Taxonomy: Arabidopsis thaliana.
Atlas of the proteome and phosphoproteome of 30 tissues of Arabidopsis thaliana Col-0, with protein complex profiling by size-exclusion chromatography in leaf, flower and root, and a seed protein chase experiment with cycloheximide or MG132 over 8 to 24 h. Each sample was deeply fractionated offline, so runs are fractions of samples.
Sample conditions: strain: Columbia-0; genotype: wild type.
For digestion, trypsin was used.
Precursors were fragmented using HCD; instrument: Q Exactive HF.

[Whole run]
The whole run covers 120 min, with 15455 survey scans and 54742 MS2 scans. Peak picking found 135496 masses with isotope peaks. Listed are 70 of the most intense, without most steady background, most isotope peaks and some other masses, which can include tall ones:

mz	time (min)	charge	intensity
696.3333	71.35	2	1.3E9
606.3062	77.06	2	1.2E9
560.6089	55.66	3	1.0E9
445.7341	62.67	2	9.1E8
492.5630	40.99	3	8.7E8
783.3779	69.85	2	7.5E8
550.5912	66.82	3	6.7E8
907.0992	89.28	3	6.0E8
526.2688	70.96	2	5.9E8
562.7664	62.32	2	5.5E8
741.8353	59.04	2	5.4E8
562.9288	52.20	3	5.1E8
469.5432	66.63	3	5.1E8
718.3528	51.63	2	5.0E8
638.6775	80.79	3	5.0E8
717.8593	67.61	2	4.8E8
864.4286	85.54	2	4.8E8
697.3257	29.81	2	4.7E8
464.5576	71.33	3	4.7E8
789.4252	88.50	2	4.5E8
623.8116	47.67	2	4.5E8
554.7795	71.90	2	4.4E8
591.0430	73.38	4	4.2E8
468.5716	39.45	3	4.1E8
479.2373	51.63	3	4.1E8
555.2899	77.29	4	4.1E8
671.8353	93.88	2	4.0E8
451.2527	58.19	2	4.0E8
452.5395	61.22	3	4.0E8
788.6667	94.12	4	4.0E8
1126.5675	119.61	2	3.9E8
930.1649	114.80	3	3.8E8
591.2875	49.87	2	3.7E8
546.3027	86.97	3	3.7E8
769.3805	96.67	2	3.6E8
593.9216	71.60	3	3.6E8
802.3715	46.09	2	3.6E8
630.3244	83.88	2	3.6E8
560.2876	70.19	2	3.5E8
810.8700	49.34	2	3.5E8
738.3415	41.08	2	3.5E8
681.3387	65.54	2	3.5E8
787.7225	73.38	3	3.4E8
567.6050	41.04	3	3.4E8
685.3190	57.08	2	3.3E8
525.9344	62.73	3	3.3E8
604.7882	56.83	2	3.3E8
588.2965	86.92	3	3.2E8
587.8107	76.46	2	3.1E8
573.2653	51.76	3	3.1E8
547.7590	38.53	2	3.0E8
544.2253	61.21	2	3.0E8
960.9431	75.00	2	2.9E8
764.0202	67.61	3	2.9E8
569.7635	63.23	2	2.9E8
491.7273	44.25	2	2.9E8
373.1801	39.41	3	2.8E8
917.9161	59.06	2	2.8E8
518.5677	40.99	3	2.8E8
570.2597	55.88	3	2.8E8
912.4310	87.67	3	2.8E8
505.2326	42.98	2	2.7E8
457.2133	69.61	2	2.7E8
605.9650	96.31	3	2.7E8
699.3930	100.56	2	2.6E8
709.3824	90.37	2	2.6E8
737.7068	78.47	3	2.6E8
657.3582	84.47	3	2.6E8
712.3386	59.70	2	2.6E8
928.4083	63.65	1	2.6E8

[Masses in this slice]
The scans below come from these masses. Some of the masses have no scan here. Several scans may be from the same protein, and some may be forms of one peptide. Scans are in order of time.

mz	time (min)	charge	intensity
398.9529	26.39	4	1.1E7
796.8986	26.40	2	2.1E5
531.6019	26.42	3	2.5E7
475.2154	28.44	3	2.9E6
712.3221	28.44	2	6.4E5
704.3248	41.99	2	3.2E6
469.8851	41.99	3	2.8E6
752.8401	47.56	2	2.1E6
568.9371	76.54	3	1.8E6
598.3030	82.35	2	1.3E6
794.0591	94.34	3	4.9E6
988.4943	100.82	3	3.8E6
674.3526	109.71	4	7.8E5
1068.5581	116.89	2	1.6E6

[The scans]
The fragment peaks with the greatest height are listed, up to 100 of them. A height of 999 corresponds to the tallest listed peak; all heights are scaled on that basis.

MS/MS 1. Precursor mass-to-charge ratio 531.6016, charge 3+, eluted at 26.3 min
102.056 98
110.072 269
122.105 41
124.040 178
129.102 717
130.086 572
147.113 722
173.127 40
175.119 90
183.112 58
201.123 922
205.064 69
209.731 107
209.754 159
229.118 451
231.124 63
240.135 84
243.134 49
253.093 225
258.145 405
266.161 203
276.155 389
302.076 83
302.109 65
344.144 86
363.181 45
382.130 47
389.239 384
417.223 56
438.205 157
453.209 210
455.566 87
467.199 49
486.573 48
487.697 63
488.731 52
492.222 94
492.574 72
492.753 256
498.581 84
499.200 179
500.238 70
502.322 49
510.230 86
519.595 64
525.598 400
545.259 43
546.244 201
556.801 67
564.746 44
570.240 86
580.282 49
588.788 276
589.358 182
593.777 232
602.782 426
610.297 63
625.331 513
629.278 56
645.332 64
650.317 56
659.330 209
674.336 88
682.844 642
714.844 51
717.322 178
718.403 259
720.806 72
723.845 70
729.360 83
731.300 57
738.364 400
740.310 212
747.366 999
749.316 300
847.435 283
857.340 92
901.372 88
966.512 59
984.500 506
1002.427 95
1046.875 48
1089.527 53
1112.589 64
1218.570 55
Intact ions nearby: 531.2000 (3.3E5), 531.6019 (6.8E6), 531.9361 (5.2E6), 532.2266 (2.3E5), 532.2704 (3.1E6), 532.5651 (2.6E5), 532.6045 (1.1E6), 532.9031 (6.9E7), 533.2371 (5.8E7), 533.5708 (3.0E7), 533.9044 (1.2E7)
Labelled peaks: {"y1 +K": 147.113, "y2 +E": 276.155, "y3 +L": 389.239, "y4 +I": 502.322, "y5 +S": 589.358, "y6 +E": 718.403, "y7 +E": 847.435, "y8 +H": 984.500, "y8^2": 492.753, "y9 +K": 1112.589, "y9^2": 556.801, "y10^2 +H": 625.331, "y10^3": 417.223, "y11^2 +D": 682.844, "y11^3": 455.566, "y12^2 +E": 747.366, "y12^3": 498.581, "b2 +VE": 229.118, "b3 +D": 344.144, "b7^2": 438.205, "b9^2 +ES": 546.244, "b10^2 +I": 602.782, "b11^2 +L": 659.330, "b12^2 +E": 723.845, "y1-18": 129.102, "y1-17": 130.086, "y2-18": 258.145, "y11-17^2": 674.336, "y12-18^2": 738.364, "b10-18^2": 593.777, "b11-18^2": 650.317, "b12-18^2": 714.844, "a2": 201.123, "p-18^3": 525.598, "LE internal": 243.134, "DH internal": 253.093, "HK internal": 266.161, "EDHK internal": 510.230, "immonium E": 102.056, "immonium H": 110.072}
Leading candidate: VEDHKHEESILEK (secure, 99%)
Protein: Reticulon-like protein B4 (RTNLB4, Q9FFS0)

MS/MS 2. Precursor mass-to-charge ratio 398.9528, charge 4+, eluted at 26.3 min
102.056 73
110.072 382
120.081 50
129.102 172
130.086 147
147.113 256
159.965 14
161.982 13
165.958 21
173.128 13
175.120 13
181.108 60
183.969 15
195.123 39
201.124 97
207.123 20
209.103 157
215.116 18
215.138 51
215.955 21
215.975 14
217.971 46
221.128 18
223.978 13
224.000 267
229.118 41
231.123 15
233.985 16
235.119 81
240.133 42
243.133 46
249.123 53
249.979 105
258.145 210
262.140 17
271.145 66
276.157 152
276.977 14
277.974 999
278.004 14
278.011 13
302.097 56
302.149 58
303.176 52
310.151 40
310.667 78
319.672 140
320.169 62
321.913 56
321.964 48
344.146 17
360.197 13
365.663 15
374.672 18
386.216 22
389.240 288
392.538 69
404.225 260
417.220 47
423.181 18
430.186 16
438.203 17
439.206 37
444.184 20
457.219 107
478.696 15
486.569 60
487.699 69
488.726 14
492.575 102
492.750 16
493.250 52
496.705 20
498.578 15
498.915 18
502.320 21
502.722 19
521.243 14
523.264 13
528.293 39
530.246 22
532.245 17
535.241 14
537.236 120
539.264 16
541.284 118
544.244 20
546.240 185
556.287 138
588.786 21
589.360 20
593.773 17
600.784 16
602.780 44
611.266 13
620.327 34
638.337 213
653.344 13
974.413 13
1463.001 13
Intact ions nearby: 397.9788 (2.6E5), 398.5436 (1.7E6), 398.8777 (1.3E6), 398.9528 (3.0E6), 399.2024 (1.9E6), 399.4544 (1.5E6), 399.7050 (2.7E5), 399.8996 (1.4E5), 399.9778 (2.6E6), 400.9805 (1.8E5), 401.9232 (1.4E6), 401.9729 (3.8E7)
Same neutral mass as scan 1, at another charge and at about the same time. The peaks in common include that scan's y1, y2, y3, y4, y5, y8^2, y10^3 and y12^3.
Labelled peaks: {"y1 +K": 147.113, "y2 +E": 276.157, "y3 +L": 389.240, "y3^2": 195.123, "y4 +I": 502.320, "y5 +S": 589.360, "y8^2 +HEE": 492.750, "y10^3 +HK": 417.220, "y12^3 +ED": 498.578, "b2 +VE": 229.118, "b3 +D": 344.146, "b7^2": 438.203, "b8^2 +E": 502.722, "b9^2 +S": 546.240, "b10^2 +I": 602.780, "y1-18": 129.102, "y1-17": 130.086, "y2-18": 258.145, "b9-18^2": 537.236, "b10-18^2": 593.773, "a2": 201.124, "immonium E": 102.056, "immonium H": 110.072, "y12^3 13C": 498.915}
Leading candidate: VEDHKHEESILEK (secure, 99%)
Protein: Reticulon-like protein B4 (RTNLB4, Q9FFS0)
Probable co-eluting peptide: HATFVPHTAGR (3+, m/z 398.54): y1 175.120, b2 209.103, y3 303.176, b3 310.151, y4 404.225, b4 457.219, y5 541.284, b5 556.287, y6 638.337, b6 653.344

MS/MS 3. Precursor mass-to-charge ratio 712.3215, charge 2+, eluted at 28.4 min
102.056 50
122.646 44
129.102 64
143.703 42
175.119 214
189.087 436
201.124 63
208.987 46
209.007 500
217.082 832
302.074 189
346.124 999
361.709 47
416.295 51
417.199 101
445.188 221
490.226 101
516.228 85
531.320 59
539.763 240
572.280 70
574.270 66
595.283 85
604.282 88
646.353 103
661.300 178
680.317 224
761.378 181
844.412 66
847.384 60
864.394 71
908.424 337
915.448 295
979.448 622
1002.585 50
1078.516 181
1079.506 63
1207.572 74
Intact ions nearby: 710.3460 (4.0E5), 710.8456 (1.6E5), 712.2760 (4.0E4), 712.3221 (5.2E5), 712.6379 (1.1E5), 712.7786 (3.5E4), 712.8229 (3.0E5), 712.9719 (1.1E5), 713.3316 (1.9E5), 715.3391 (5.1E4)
Labelled peaks: {"y1 +R": 175.119, "y3 +LK": 416.295, "y4 +D": 531.320, "y5 +D": 646.353, "y6 +D": 761.378, "y7 +M[+15.9949]": 908.424, "y8 +A": 979.448, "y8^2": 490.226, "y9 +V": 1078.516, "y9^2": 539.763, "y10 +E": 1207.572, "y10^2": 604.282, "b2 +SE": 217.082, "b3 +E": 346.124, "b4 +V": 445.188, "b5 +A": 516.228, "y7-64": 844.412, "y8-64": 915.448, "y10-64^2": 572.280, "y10-18^2": 595.283, "a2": 189.087, "a4": 417.199, "p-64^2": 680.317, "immonium E": 102.056}
Leading candidate: SEEVAM[+15.9949]DDDLKR (secure, 99%)
Protein: RNA polymerase II C-terminal domain phosphatase-like 2 (CPL2, Q5YDB5)

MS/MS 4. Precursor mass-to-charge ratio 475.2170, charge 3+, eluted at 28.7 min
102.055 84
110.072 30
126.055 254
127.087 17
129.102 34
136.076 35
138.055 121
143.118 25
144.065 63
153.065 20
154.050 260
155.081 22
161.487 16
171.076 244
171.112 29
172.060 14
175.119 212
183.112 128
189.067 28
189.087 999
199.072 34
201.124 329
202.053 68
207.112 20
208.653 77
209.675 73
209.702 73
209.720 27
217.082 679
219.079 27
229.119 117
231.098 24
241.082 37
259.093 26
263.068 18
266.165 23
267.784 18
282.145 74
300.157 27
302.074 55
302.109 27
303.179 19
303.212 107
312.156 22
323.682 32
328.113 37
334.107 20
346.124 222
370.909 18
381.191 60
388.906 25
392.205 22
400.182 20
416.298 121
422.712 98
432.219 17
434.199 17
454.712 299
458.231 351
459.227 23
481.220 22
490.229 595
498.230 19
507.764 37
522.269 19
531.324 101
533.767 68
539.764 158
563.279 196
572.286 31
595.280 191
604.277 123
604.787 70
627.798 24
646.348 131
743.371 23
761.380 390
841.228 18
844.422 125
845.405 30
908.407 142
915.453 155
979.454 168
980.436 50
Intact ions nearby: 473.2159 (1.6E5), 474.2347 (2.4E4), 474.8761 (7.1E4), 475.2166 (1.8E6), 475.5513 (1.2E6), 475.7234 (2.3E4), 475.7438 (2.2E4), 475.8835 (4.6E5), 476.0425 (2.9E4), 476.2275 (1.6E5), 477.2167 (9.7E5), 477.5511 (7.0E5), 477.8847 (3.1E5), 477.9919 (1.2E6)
Same neutral mass as scan 3, in a different charge state and at about the same time. Shared peaks include that scan's y4, y5, y6, y7, y8, y8^2, y9^2 and y10^2.
Labelled peaks: {"y1 +R": 175.119, "y2 +K": 303.212, "y3 +L": 416.298, "y3^2": 208.653, "y4 +D": 531.324, "y4^2": 266.165, "y5 +D": 646.348, "y5^2": 323.682, "y6 +D": 761.380, "y6^2": 381.191, "y7 +M[+15.9949]": 908.407, "y7^2": 454.712, "y8 +A": 979.454, "y8^2": 490.229, "y9^2 +V": 539.764, "y10^2 +E": 604.277, "b2 +SE": 217.082, "b3 +E": 346.124, "y6-18": 743.371, "y7-64^2": 422.712, "y8-64": 915.453, "y8-64^2": 458.231, "y8-18^2": 481.220, "y9-64^2": 507.764, "y10-64^2": 572.286, "y10-18^2": 595.280, "b2-18": 199.072, "b3-18": 328.113, "a2": 189.087, "VA-28 internal": 143.118, "VA internal": 171.112, "EV-28 internal": 201.124, "AM[+15.9949] internal": 219.079, "EV internal": 229.119, "EE-28 internal": 231.098, "EE-18 internal": 241.082, "EE internal": 259.093, "M[+15.9949]D internal": 263.068, "EVA-18 internal": 282.145, "EVA internal": 300.157, "AM[+15.9949]D internal": 334.107, "immonium E": 102.055}
Leading candidate: SEEVAM[+15.9949]DDDLKR (secure, 99%)
Protein: RNA polymerase II C-terminal domain phosphatase-like 2 (CPL2, Q5YDB5)

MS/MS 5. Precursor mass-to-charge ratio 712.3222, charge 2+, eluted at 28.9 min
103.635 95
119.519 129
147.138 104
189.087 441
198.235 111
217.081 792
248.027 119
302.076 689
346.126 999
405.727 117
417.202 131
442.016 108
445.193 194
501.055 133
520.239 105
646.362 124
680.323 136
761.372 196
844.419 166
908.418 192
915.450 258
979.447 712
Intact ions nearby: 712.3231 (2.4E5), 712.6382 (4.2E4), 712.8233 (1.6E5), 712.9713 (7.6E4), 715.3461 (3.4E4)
Same neutral mass as scan 4, in a different charge state and at about the same time. Shared peaks include that scan's b2, b3, y5, y6, y7 and y8.
Labelled peaks: {"y5": 646.362, "y6 +D": 761.372, "y7 +M[+15.9949]": 908.418, "y8 +A": 979.447, "b2 +SE": 217.081, "b3 +E": 346.126, "b4 +V": 445.193, "y7-64": 844.419, "y8-64": 915.450, "a2": 189.087, "p-64^2": 680.323}
Leading candidate: SEEVAM[+15.9949]DDDLKR (secure, 99%)
Protein: RNA polymerase II C-terminal domain phosphatase-like 2 (CPL2, Q5YDB5)

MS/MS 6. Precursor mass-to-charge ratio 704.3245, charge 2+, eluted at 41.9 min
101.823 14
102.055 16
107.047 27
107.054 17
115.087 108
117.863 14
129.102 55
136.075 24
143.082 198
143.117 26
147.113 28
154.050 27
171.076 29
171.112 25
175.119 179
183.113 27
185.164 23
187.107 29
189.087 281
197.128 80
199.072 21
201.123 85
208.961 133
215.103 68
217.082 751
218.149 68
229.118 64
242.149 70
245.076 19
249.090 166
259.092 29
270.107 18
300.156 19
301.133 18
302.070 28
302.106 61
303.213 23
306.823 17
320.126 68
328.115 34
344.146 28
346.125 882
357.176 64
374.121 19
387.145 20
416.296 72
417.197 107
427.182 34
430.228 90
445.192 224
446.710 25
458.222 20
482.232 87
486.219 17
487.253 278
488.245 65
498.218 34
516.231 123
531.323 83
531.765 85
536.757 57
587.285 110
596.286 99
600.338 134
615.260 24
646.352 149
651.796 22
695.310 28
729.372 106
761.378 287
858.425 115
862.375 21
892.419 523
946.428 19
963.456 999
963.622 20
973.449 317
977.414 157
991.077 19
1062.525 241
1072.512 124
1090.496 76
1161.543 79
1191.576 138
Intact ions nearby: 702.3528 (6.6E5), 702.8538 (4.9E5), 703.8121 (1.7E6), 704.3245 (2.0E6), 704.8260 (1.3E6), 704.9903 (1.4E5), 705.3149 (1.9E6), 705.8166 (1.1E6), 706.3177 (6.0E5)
Against scan 3, the neutral mass is about 15.99 Da lighter. The peaks in common include scan 3's b3, b4, b5, y1, y3, y4, y5 and y6. Moved by the same mass, divided by the ion's charge: that scan's y7 to 892.419, y8 to 963.456, y8^2 to 482.232, y9 to 1062.525, y9^2 to 531.765.
Labelled peaks: {"y1 +R": 175.119, "y2 +K": 303.213, "y3 +L": 416.296, "y4 +D": 531.323, "y5 +D": 646.352, "y6 +D": 761.378, "y7 +M": 892.419, "y7^2": 446.710, "y8 +A": 963.456, "y8^2": 482.232, "y9 +V": 1062.525, "y9^2": 531.765, "y10 +E": 1191.576, "y10^2": 596.286, "b2 +SE": 217.082, "b3 +E": 346.125, "b4 +V": 445.192, "b5 +A": 516.231, "y8-17": 946.428, "y10-18^2": 587.285, "y11-18^2": 651.796, "b2-18": 199.072, "b3-18": 328.115, "b4-18": 427.182, "b5-18": 498.218, "a2": 189.087, "a4": 417.197, "VA-28 internal": 143.117, "VA internal": 171.112, "EV-28 internal": 201.123, "EV internal": 229.118, "EE internal": 259.092, "EVA internal": 300.156, "DDL internal": 344.146, "immonium E": 102.055}
Leading candidate: SEEVAMDDDLKR (secure, 99%)
Protein: RNA polymerase II C-terminal domain phosphatase-like 2 (CPL2, Q5YDB5)

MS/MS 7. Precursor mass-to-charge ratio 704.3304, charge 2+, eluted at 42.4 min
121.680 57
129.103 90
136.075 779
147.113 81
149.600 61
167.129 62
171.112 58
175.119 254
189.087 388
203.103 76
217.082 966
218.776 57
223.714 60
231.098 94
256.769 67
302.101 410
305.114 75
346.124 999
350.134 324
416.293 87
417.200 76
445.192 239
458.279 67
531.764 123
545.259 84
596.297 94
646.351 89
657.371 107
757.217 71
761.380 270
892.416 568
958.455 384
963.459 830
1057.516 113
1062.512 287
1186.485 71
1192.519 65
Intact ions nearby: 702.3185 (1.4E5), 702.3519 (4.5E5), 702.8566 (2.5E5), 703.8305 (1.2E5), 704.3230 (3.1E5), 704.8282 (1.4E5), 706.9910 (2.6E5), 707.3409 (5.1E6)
Same precursor as scan 6. Recurring here: scan 6's y3, y5, y6, y7, y8, y9, y9^2 and y10^2.
Labelled peaks: {"y1 +R": 175.119, "y3 +LK": 416.293, "y5 +DD": 646.351, "y6 +D": 761.380, "y7 +M": 892.416, "y8 +A": 963.459, "y9 +V": 1062.512, "y9^2": 531.764, "y10^2 +E": 596.297, "b2 +SE": 217.082, "b3 +E": 346.124, "b4 +V": 445.192, "a2": 189.087, "a4": 417.200, "VA internal": 171.112}
Leading candidate: SEEVAMDDDLKR (probable, 90%)
Protein: RNA polymerase II C-terminal domain phosphatase-like 2 (CPL2, Q5YDB5)

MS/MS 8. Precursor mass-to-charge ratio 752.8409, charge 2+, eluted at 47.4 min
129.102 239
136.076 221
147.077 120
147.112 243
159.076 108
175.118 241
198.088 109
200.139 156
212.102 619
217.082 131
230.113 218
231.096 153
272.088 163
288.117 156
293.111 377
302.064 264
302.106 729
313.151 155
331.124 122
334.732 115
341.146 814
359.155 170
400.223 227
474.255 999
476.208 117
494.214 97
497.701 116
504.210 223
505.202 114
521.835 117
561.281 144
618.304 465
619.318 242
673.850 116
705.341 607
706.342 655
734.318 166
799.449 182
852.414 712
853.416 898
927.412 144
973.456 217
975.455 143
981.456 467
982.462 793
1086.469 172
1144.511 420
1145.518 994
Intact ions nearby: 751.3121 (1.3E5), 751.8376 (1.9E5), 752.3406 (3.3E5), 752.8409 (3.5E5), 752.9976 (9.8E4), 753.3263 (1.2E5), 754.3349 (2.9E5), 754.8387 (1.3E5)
Labelled peaks: {"y1 +K": 147.112, "y4 +PTE": 474.255, "y5 +S": 561.281, "y6 +G": 618.304, "y7 +S": 705.341, "y8 +F": 852.414, "y9 +E": 981.456, "y10 +Y": 1144.511, "b3 +AGT": 230.113, "b4 +E": 359.155, "y1-18": 129.102, "b3-18": 212.102, "b4-18": 341.146, "b5-18": 504.210, "GT internal": 159.076, "TE internal": 231.096, "GTE internal": 288.117, "EY internal": 293.111, "immonium Y": 136.076, "y7 13C": 706.342, "y8 13C": 853.416, "y9 13C": 982.462, "y10 13C": 1145.518}
Leading candidate: AGTEYEFSGSPTEK via the M+2 peak (secure, 99%)
Protein: Putative calcium-transporting ATPase 13, plasma membrane-type (ACA13, Q9LIK7)

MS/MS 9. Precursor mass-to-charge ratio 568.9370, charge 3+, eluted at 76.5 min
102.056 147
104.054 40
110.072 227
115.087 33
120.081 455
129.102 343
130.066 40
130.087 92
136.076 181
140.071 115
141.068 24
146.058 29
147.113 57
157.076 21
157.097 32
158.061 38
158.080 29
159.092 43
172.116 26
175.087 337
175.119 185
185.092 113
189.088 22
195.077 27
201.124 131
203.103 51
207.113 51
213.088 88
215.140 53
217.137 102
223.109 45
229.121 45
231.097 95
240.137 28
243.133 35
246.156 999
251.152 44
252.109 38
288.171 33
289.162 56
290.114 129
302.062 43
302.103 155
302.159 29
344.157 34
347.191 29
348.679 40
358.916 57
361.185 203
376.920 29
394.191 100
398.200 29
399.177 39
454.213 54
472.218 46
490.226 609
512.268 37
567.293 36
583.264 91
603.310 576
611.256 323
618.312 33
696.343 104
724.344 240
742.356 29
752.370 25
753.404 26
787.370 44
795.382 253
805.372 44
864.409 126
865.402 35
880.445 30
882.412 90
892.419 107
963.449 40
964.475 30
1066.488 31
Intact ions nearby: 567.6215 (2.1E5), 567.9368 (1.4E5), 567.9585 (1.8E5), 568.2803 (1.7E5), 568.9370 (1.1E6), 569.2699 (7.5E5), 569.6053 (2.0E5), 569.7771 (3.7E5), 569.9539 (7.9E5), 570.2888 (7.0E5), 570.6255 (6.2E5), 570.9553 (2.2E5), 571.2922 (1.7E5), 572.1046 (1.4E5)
Labelled peaks: none made
Leading candidate: unassigned

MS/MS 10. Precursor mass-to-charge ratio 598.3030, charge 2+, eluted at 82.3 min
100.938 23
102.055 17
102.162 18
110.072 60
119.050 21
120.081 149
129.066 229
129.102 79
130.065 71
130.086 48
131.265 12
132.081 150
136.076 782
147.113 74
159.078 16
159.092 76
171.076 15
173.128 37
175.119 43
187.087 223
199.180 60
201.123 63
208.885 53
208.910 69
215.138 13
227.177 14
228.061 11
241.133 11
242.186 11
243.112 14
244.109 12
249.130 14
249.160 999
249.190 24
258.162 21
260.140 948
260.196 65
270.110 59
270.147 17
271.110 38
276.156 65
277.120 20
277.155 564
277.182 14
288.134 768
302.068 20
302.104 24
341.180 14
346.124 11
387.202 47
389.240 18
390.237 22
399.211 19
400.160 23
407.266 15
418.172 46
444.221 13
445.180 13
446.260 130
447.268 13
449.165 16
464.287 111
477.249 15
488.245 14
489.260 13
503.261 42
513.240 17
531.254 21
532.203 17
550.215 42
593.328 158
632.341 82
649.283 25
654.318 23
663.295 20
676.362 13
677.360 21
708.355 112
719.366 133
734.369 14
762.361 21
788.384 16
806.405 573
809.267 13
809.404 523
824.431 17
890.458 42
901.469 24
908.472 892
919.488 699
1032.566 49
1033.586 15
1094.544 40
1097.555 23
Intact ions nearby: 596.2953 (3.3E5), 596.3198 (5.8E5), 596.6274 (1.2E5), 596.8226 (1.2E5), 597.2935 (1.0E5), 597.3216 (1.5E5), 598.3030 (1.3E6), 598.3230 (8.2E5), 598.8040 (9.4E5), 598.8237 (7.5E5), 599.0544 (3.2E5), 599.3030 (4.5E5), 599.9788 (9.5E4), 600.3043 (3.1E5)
Labelled peaks: {"y1 +K": 147.113, "y2 +L": 260.196, "y3 +F": 407.266, "y4 +G": 464.287, "y5 +E": 593.328, "y6 +D": 708.355, "y7 +T": 809.404, "y8 +V": 908.472, "y9 +W": 1094.544, "b2 +TW": 288.134, "b3 +V": 387.202, "b4 +T": 488.245, "y1-18": 129.102, "y1-17": 130.086, "y2-18": 242.186, "y3-17": 390.237, "y8-18": 890.458, "a2": 260.140, "TDE internal": 346.124, "DEGF internal": 449.165, "immonium E": 102.055, "immonium F": 120.081, "immonium W": 159.092}
Leading candidate: TWVTDEGFLK (secure, 99%)
Protein: AT4g00300 protein (A_IG005I10.16, O23072)
Probable co-eluting peptide: YLISSWGIEK (2+, m/z 598.32): y2 276.156, b2 277.155, y3 389.240, y4 446.260, y5 632.341, y6 719.366, y7 806.405, y8 919.488, y9 1032.566

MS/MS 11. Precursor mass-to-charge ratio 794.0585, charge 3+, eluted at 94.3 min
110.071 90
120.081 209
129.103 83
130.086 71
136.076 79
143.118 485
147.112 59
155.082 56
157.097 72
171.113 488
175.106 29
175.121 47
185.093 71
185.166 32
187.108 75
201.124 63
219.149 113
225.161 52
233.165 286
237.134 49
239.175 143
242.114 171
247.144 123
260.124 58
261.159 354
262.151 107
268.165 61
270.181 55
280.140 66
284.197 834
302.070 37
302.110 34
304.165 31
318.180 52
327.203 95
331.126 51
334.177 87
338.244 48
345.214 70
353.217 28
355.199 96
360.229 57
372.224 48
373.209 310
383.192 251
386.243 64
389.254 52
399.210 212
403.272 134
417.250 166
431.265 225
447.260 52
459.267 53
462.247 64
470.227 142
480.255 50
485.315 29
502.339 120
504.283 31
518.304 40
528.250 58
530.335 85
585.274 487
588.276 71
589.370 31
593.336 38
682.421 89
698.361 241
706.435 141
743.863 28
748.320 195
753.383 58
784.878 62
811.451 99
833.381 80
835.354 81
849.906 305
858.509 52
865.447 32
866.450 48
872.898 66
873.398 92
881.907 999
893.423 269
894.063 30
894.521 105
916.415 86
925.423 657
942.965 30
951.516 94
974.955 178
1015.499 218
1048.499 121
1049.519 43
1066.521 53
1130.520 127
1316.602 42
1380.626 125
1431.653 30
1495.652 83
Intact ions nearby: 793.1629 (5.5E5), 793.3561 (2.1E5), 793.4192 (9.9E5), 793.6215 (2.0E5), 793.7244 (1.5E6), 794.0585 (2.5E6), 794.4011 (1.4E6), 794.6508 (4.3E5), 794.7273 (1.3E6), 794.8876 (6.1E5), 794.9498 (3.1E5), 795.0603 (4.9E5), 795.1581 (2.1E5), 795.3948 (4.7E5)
Labelled peaks: {"y1 +R": 175.121, "y2 +S": 262.151, "y3 +H": 399.210, "y4 +E": 528.250, "y5 +G": 585.274, "y6 +I": 698.361, "y7 +I": 811.451, "y9 +GM[+15.9949]": 1015.499, "y10 +D": 1130.520, "y12 +SY": 1380.626, "y13 +D": 1495.652, "y13^2": 748.320, "y15^2 +GL": 833.381, "y16^2 +P": 881.907, "y17^2 +S": 925.423, "y18^2 +V": 974.955, "y19^2 +F": 1048.499, "b2 +GI": 171.113, "b3 +L": 284.197, "b4 +F": 431.265, "b5 +V": 530.335, "y10-64": 1066.521, "y13-64": 1431.653, "y16-64^2": 849.906, "y16-18^2": 872.898, "y16-17^2": 873.398, "y17-64^2": 893.423, "y17-18^2": 916.415, "y18-64^2": 942.965, "a2": 143.118, "a4": 403.272, "a5": 502.339, "PG internal": 155.082, "SP-28 internal": 157.097, "SP internal": 185.093, "VS internal": 187.108, "FV-28 internal": 219.149, "LF-28 internal": 233.165, "SPG internal": 242.114, "FV internal": 247.144, "LF internal": 261.159, "PGL internal": 268.165, "FVS internal": 334.177, "SPGL internal": 355.199, "LFV internal": 360.229, "PGLD internal": 383.192, "LFVS internal": 447.260, "PGLDS internal": 470.227, "immonium H": 110.071, "immonium F": 120.081, "immonium Y": 136.076}
Leading candidate: GILFVSPGLDSYDGM[+15.9949]IIGEHSR via the M+1 peak (secure, 99%)
Protein: Elongation factor family protein (EMB2785, F4IPW5)

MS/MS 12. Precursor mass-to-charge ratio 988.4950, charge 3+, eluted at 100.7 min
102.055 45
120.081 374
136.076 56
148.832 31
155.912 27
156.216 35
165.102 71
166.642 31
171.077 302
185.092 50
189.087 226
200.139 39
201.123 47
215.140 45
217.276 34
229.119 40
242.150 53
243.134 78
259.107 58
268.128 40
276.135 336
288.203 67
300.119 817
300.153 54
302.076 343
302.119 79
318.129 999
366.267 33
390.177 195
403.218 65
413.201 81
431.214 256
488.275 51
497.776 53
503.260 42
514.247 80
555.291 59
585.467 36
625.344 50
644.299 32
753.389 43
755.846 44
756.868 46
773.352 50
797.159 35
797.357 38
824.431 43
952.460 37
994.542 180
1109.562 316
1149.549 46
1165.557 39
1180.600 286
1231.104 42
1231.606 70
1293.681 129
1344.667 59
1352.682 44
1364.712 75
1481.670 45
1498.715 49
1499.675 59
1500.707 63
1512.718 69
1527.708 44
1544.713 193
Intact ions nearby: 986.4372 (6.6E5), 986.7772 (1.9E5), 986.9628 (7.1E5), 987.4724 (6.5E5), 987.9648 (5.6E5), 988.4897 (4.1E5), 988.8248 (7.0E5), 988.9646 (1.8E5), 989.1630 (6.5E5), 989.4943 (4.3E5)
Labelled peaks: {"y2 +LR": 288.203, "y4 +AE": 488.275, "y5 +H": 625.344, "y6 +Q": 753.389, "y7 +A": 824.431, "y9 +GI": 994.542, "y9^2": 497.776, "y10 +N[+0.9840]": 1109.562, "y10^2": 555.291, "y11 +A": 1180.600, "y12 +I": 1293.681, "y13 +A": 1364.712, "y22^2": 1231.104, "y24^2 +NL": 1344.667, "b2 +FQ": 276.135, "b3 +N": 390.177, "b4 +L": 503.260, "y21-17^2": 1165.557, "b2-17": 259.107, "GIA internal": 242.150, "IAN[+0.9840] internal": 300.153, "immonium E": 102.055, "immonium F": 120.081, "immonium Y": 136.076, "y22^2 13C": 1231.606}
Leading candidate: FQNLNQSLDFTYQAIAN[+0.9840]GIAQHAELR (secure, 99%)
Protein: Importin beta-like SAD2 (SAD2, F4IRR2)

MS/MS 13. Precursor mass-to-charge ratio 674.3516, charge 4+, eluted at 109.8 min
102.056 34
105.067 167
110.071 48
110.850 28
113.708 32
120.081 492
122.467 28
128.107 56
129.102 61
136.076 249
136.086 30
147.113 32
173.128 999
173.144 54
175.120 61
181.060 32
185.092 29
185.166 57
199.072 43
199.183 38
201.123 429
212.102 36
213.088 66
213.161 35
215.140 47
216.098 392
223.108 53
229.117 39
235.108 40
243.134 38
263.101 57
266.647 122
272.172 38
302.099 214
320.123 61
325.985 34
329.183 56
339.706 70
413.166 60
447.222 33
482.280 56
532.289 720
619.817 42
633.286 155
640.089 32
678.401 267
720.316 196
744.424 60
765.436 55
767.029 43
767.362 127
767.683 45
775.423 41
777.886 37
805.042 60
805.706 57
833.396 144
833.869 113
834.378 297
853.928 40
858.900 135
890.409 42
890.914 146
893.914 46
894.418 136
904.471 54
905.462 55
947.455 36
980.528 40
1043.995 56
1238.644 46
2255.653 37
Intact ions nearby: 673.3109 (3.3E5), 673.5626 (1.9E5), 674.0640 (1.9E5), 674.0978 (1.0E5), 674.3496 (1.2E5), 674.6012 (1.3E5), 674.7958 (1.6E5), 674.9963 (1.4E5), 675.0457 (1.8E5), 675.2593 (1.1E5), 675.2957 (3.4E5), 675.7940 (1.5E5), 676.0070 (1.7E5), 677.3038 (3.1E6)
Labelled peaks: {"y1 +R": 175.120, "y4 +GHL": 482.280, "y6 +PV": 678.401, "y6^2": 339.706, "y7 +S": 765.436, "y11": 1238.644, "y11^2": 619.817, "b2 +SQ": 216.098, "b3 +L": 329.183, "b2-17": 199.072, "immonium E": 102.056, "immonium H": 110.071, "immonium F": 120.081}
Leading candidate: SQLELM[+15.9949]LVQHIFPDFNSPVGHLR via the M+1 peak (probable, 85%)
Protein: Importin beta-like SAD2 (SAD2, F4IRR2)

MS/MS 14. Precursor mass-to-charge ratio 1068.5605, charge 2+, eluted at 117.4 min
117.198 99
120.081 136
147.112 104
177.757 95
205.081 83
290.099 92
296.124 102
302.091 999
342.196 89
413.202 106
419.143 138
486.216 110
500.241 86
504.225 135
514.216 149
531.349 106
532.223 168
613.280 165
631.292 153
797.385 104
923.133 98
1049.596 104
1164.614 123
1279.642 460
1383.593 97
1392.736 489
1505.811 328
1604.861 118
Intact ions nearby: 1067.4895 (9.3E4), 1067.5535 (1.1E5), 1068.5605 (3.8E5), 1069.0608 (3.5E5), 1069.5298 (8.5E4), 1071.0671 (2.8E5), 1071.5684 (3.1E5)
Labelled peaks: {"y1 +K": 147.112, "y5": 531.349, "y10": 1049.596, "y11 +D": 1164.614, "y12 +D": 1279.642, "y13 +L": 1392.736, "y14 +I": 1505.811, "b4": 419.143, "b5 +I": 532.223, "b6 +V": 631.292, "b5-18": 514.216, "b6-18": 613.280, "a5": 504.225, "SSD internal": 290.099, "immonium F": 120.081}
Leading candidate: ESSDIVILDDNFASVATVLK (probable, 90%)
Protein: Putative calcium-transporting ATPase 13, plasma membrane-type (ACA13, Q9LIK7) (or a close relative)

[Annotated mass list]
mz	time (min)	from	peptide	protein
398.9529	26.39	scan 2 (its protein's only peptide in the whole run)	VEDHKHEESILEK	RTNLB4 (rests on one peptide)
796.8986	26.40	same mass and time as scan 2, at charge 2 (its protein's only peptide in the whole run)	VEDHKHEESILEK	RTNLB4 (rests on one peptide)
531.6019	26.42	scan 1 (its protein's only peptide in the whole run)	VEDHKHEESILEK	RTNLB4 (rests on one peptide)
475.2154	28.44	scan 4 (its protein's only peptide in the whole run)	SEEVAM[+15.9949]DDDLKR	CPL2 (rests on one peptide)
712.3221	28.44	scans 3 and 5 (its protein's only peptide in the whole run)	SEEVAM[+15.9949]DDDLKR	CPL2 (rests on one peptide)
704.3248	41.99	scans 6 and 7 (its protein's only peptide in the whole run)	SEEVAMDDDLKR	CPL2 (rests on one peptide)
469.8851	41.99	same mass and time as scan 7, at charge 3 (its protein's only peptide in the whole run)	SEEVAMDDDLKR	CPL2 (rests on one peptide)
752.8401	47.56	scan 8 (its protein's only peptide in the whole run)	AGTEYEFSGSPTEK via the M+2 peak	ACA13 (rests on one peptide)
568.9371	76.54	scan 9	not assigned	-
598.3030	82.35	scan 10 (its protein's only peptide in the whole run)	TWVTDEGFLK	AT4g00300 protein (O23072) (rests on one peptide)
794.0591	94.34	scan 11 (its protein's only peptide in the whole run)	GILFVSPGLDSYDGM[+15.9949]IIGEHSR via the M+1 peak	Elongation factor family protein (F4IPW5) (rests on one peptide)
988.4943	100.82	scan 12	FQNLNQSLDFTYQAIAN[+0.9840]GIAQHAELR	SAD2
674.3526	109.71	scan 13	SQLELM[+15.9949]LVQHIFPDFNSPVGHLR via the M+1 peak	SAD2
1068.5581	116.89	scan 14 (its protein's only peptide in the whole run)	ESSDIVILDDNFASVATVLK	ACA13 (or a close relative) (rests on one peptide)

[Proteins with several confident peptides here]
- Scans 8 and 14: 2 peptides of Putative calcium-transporting ATPase 13, plasma membrane-type (ACA13, Q9LIK7). These scans cover residues 501-514 and 774-793 of its 1017 residues. 1 of the peptides could also come from a close relative.
- Scans 12 and 13: 2 peptides of Importin beta-like SAD2 (SAD2, F4IRR2). These scans cover residues 459-481 and 993-1018 of its 1040 residues.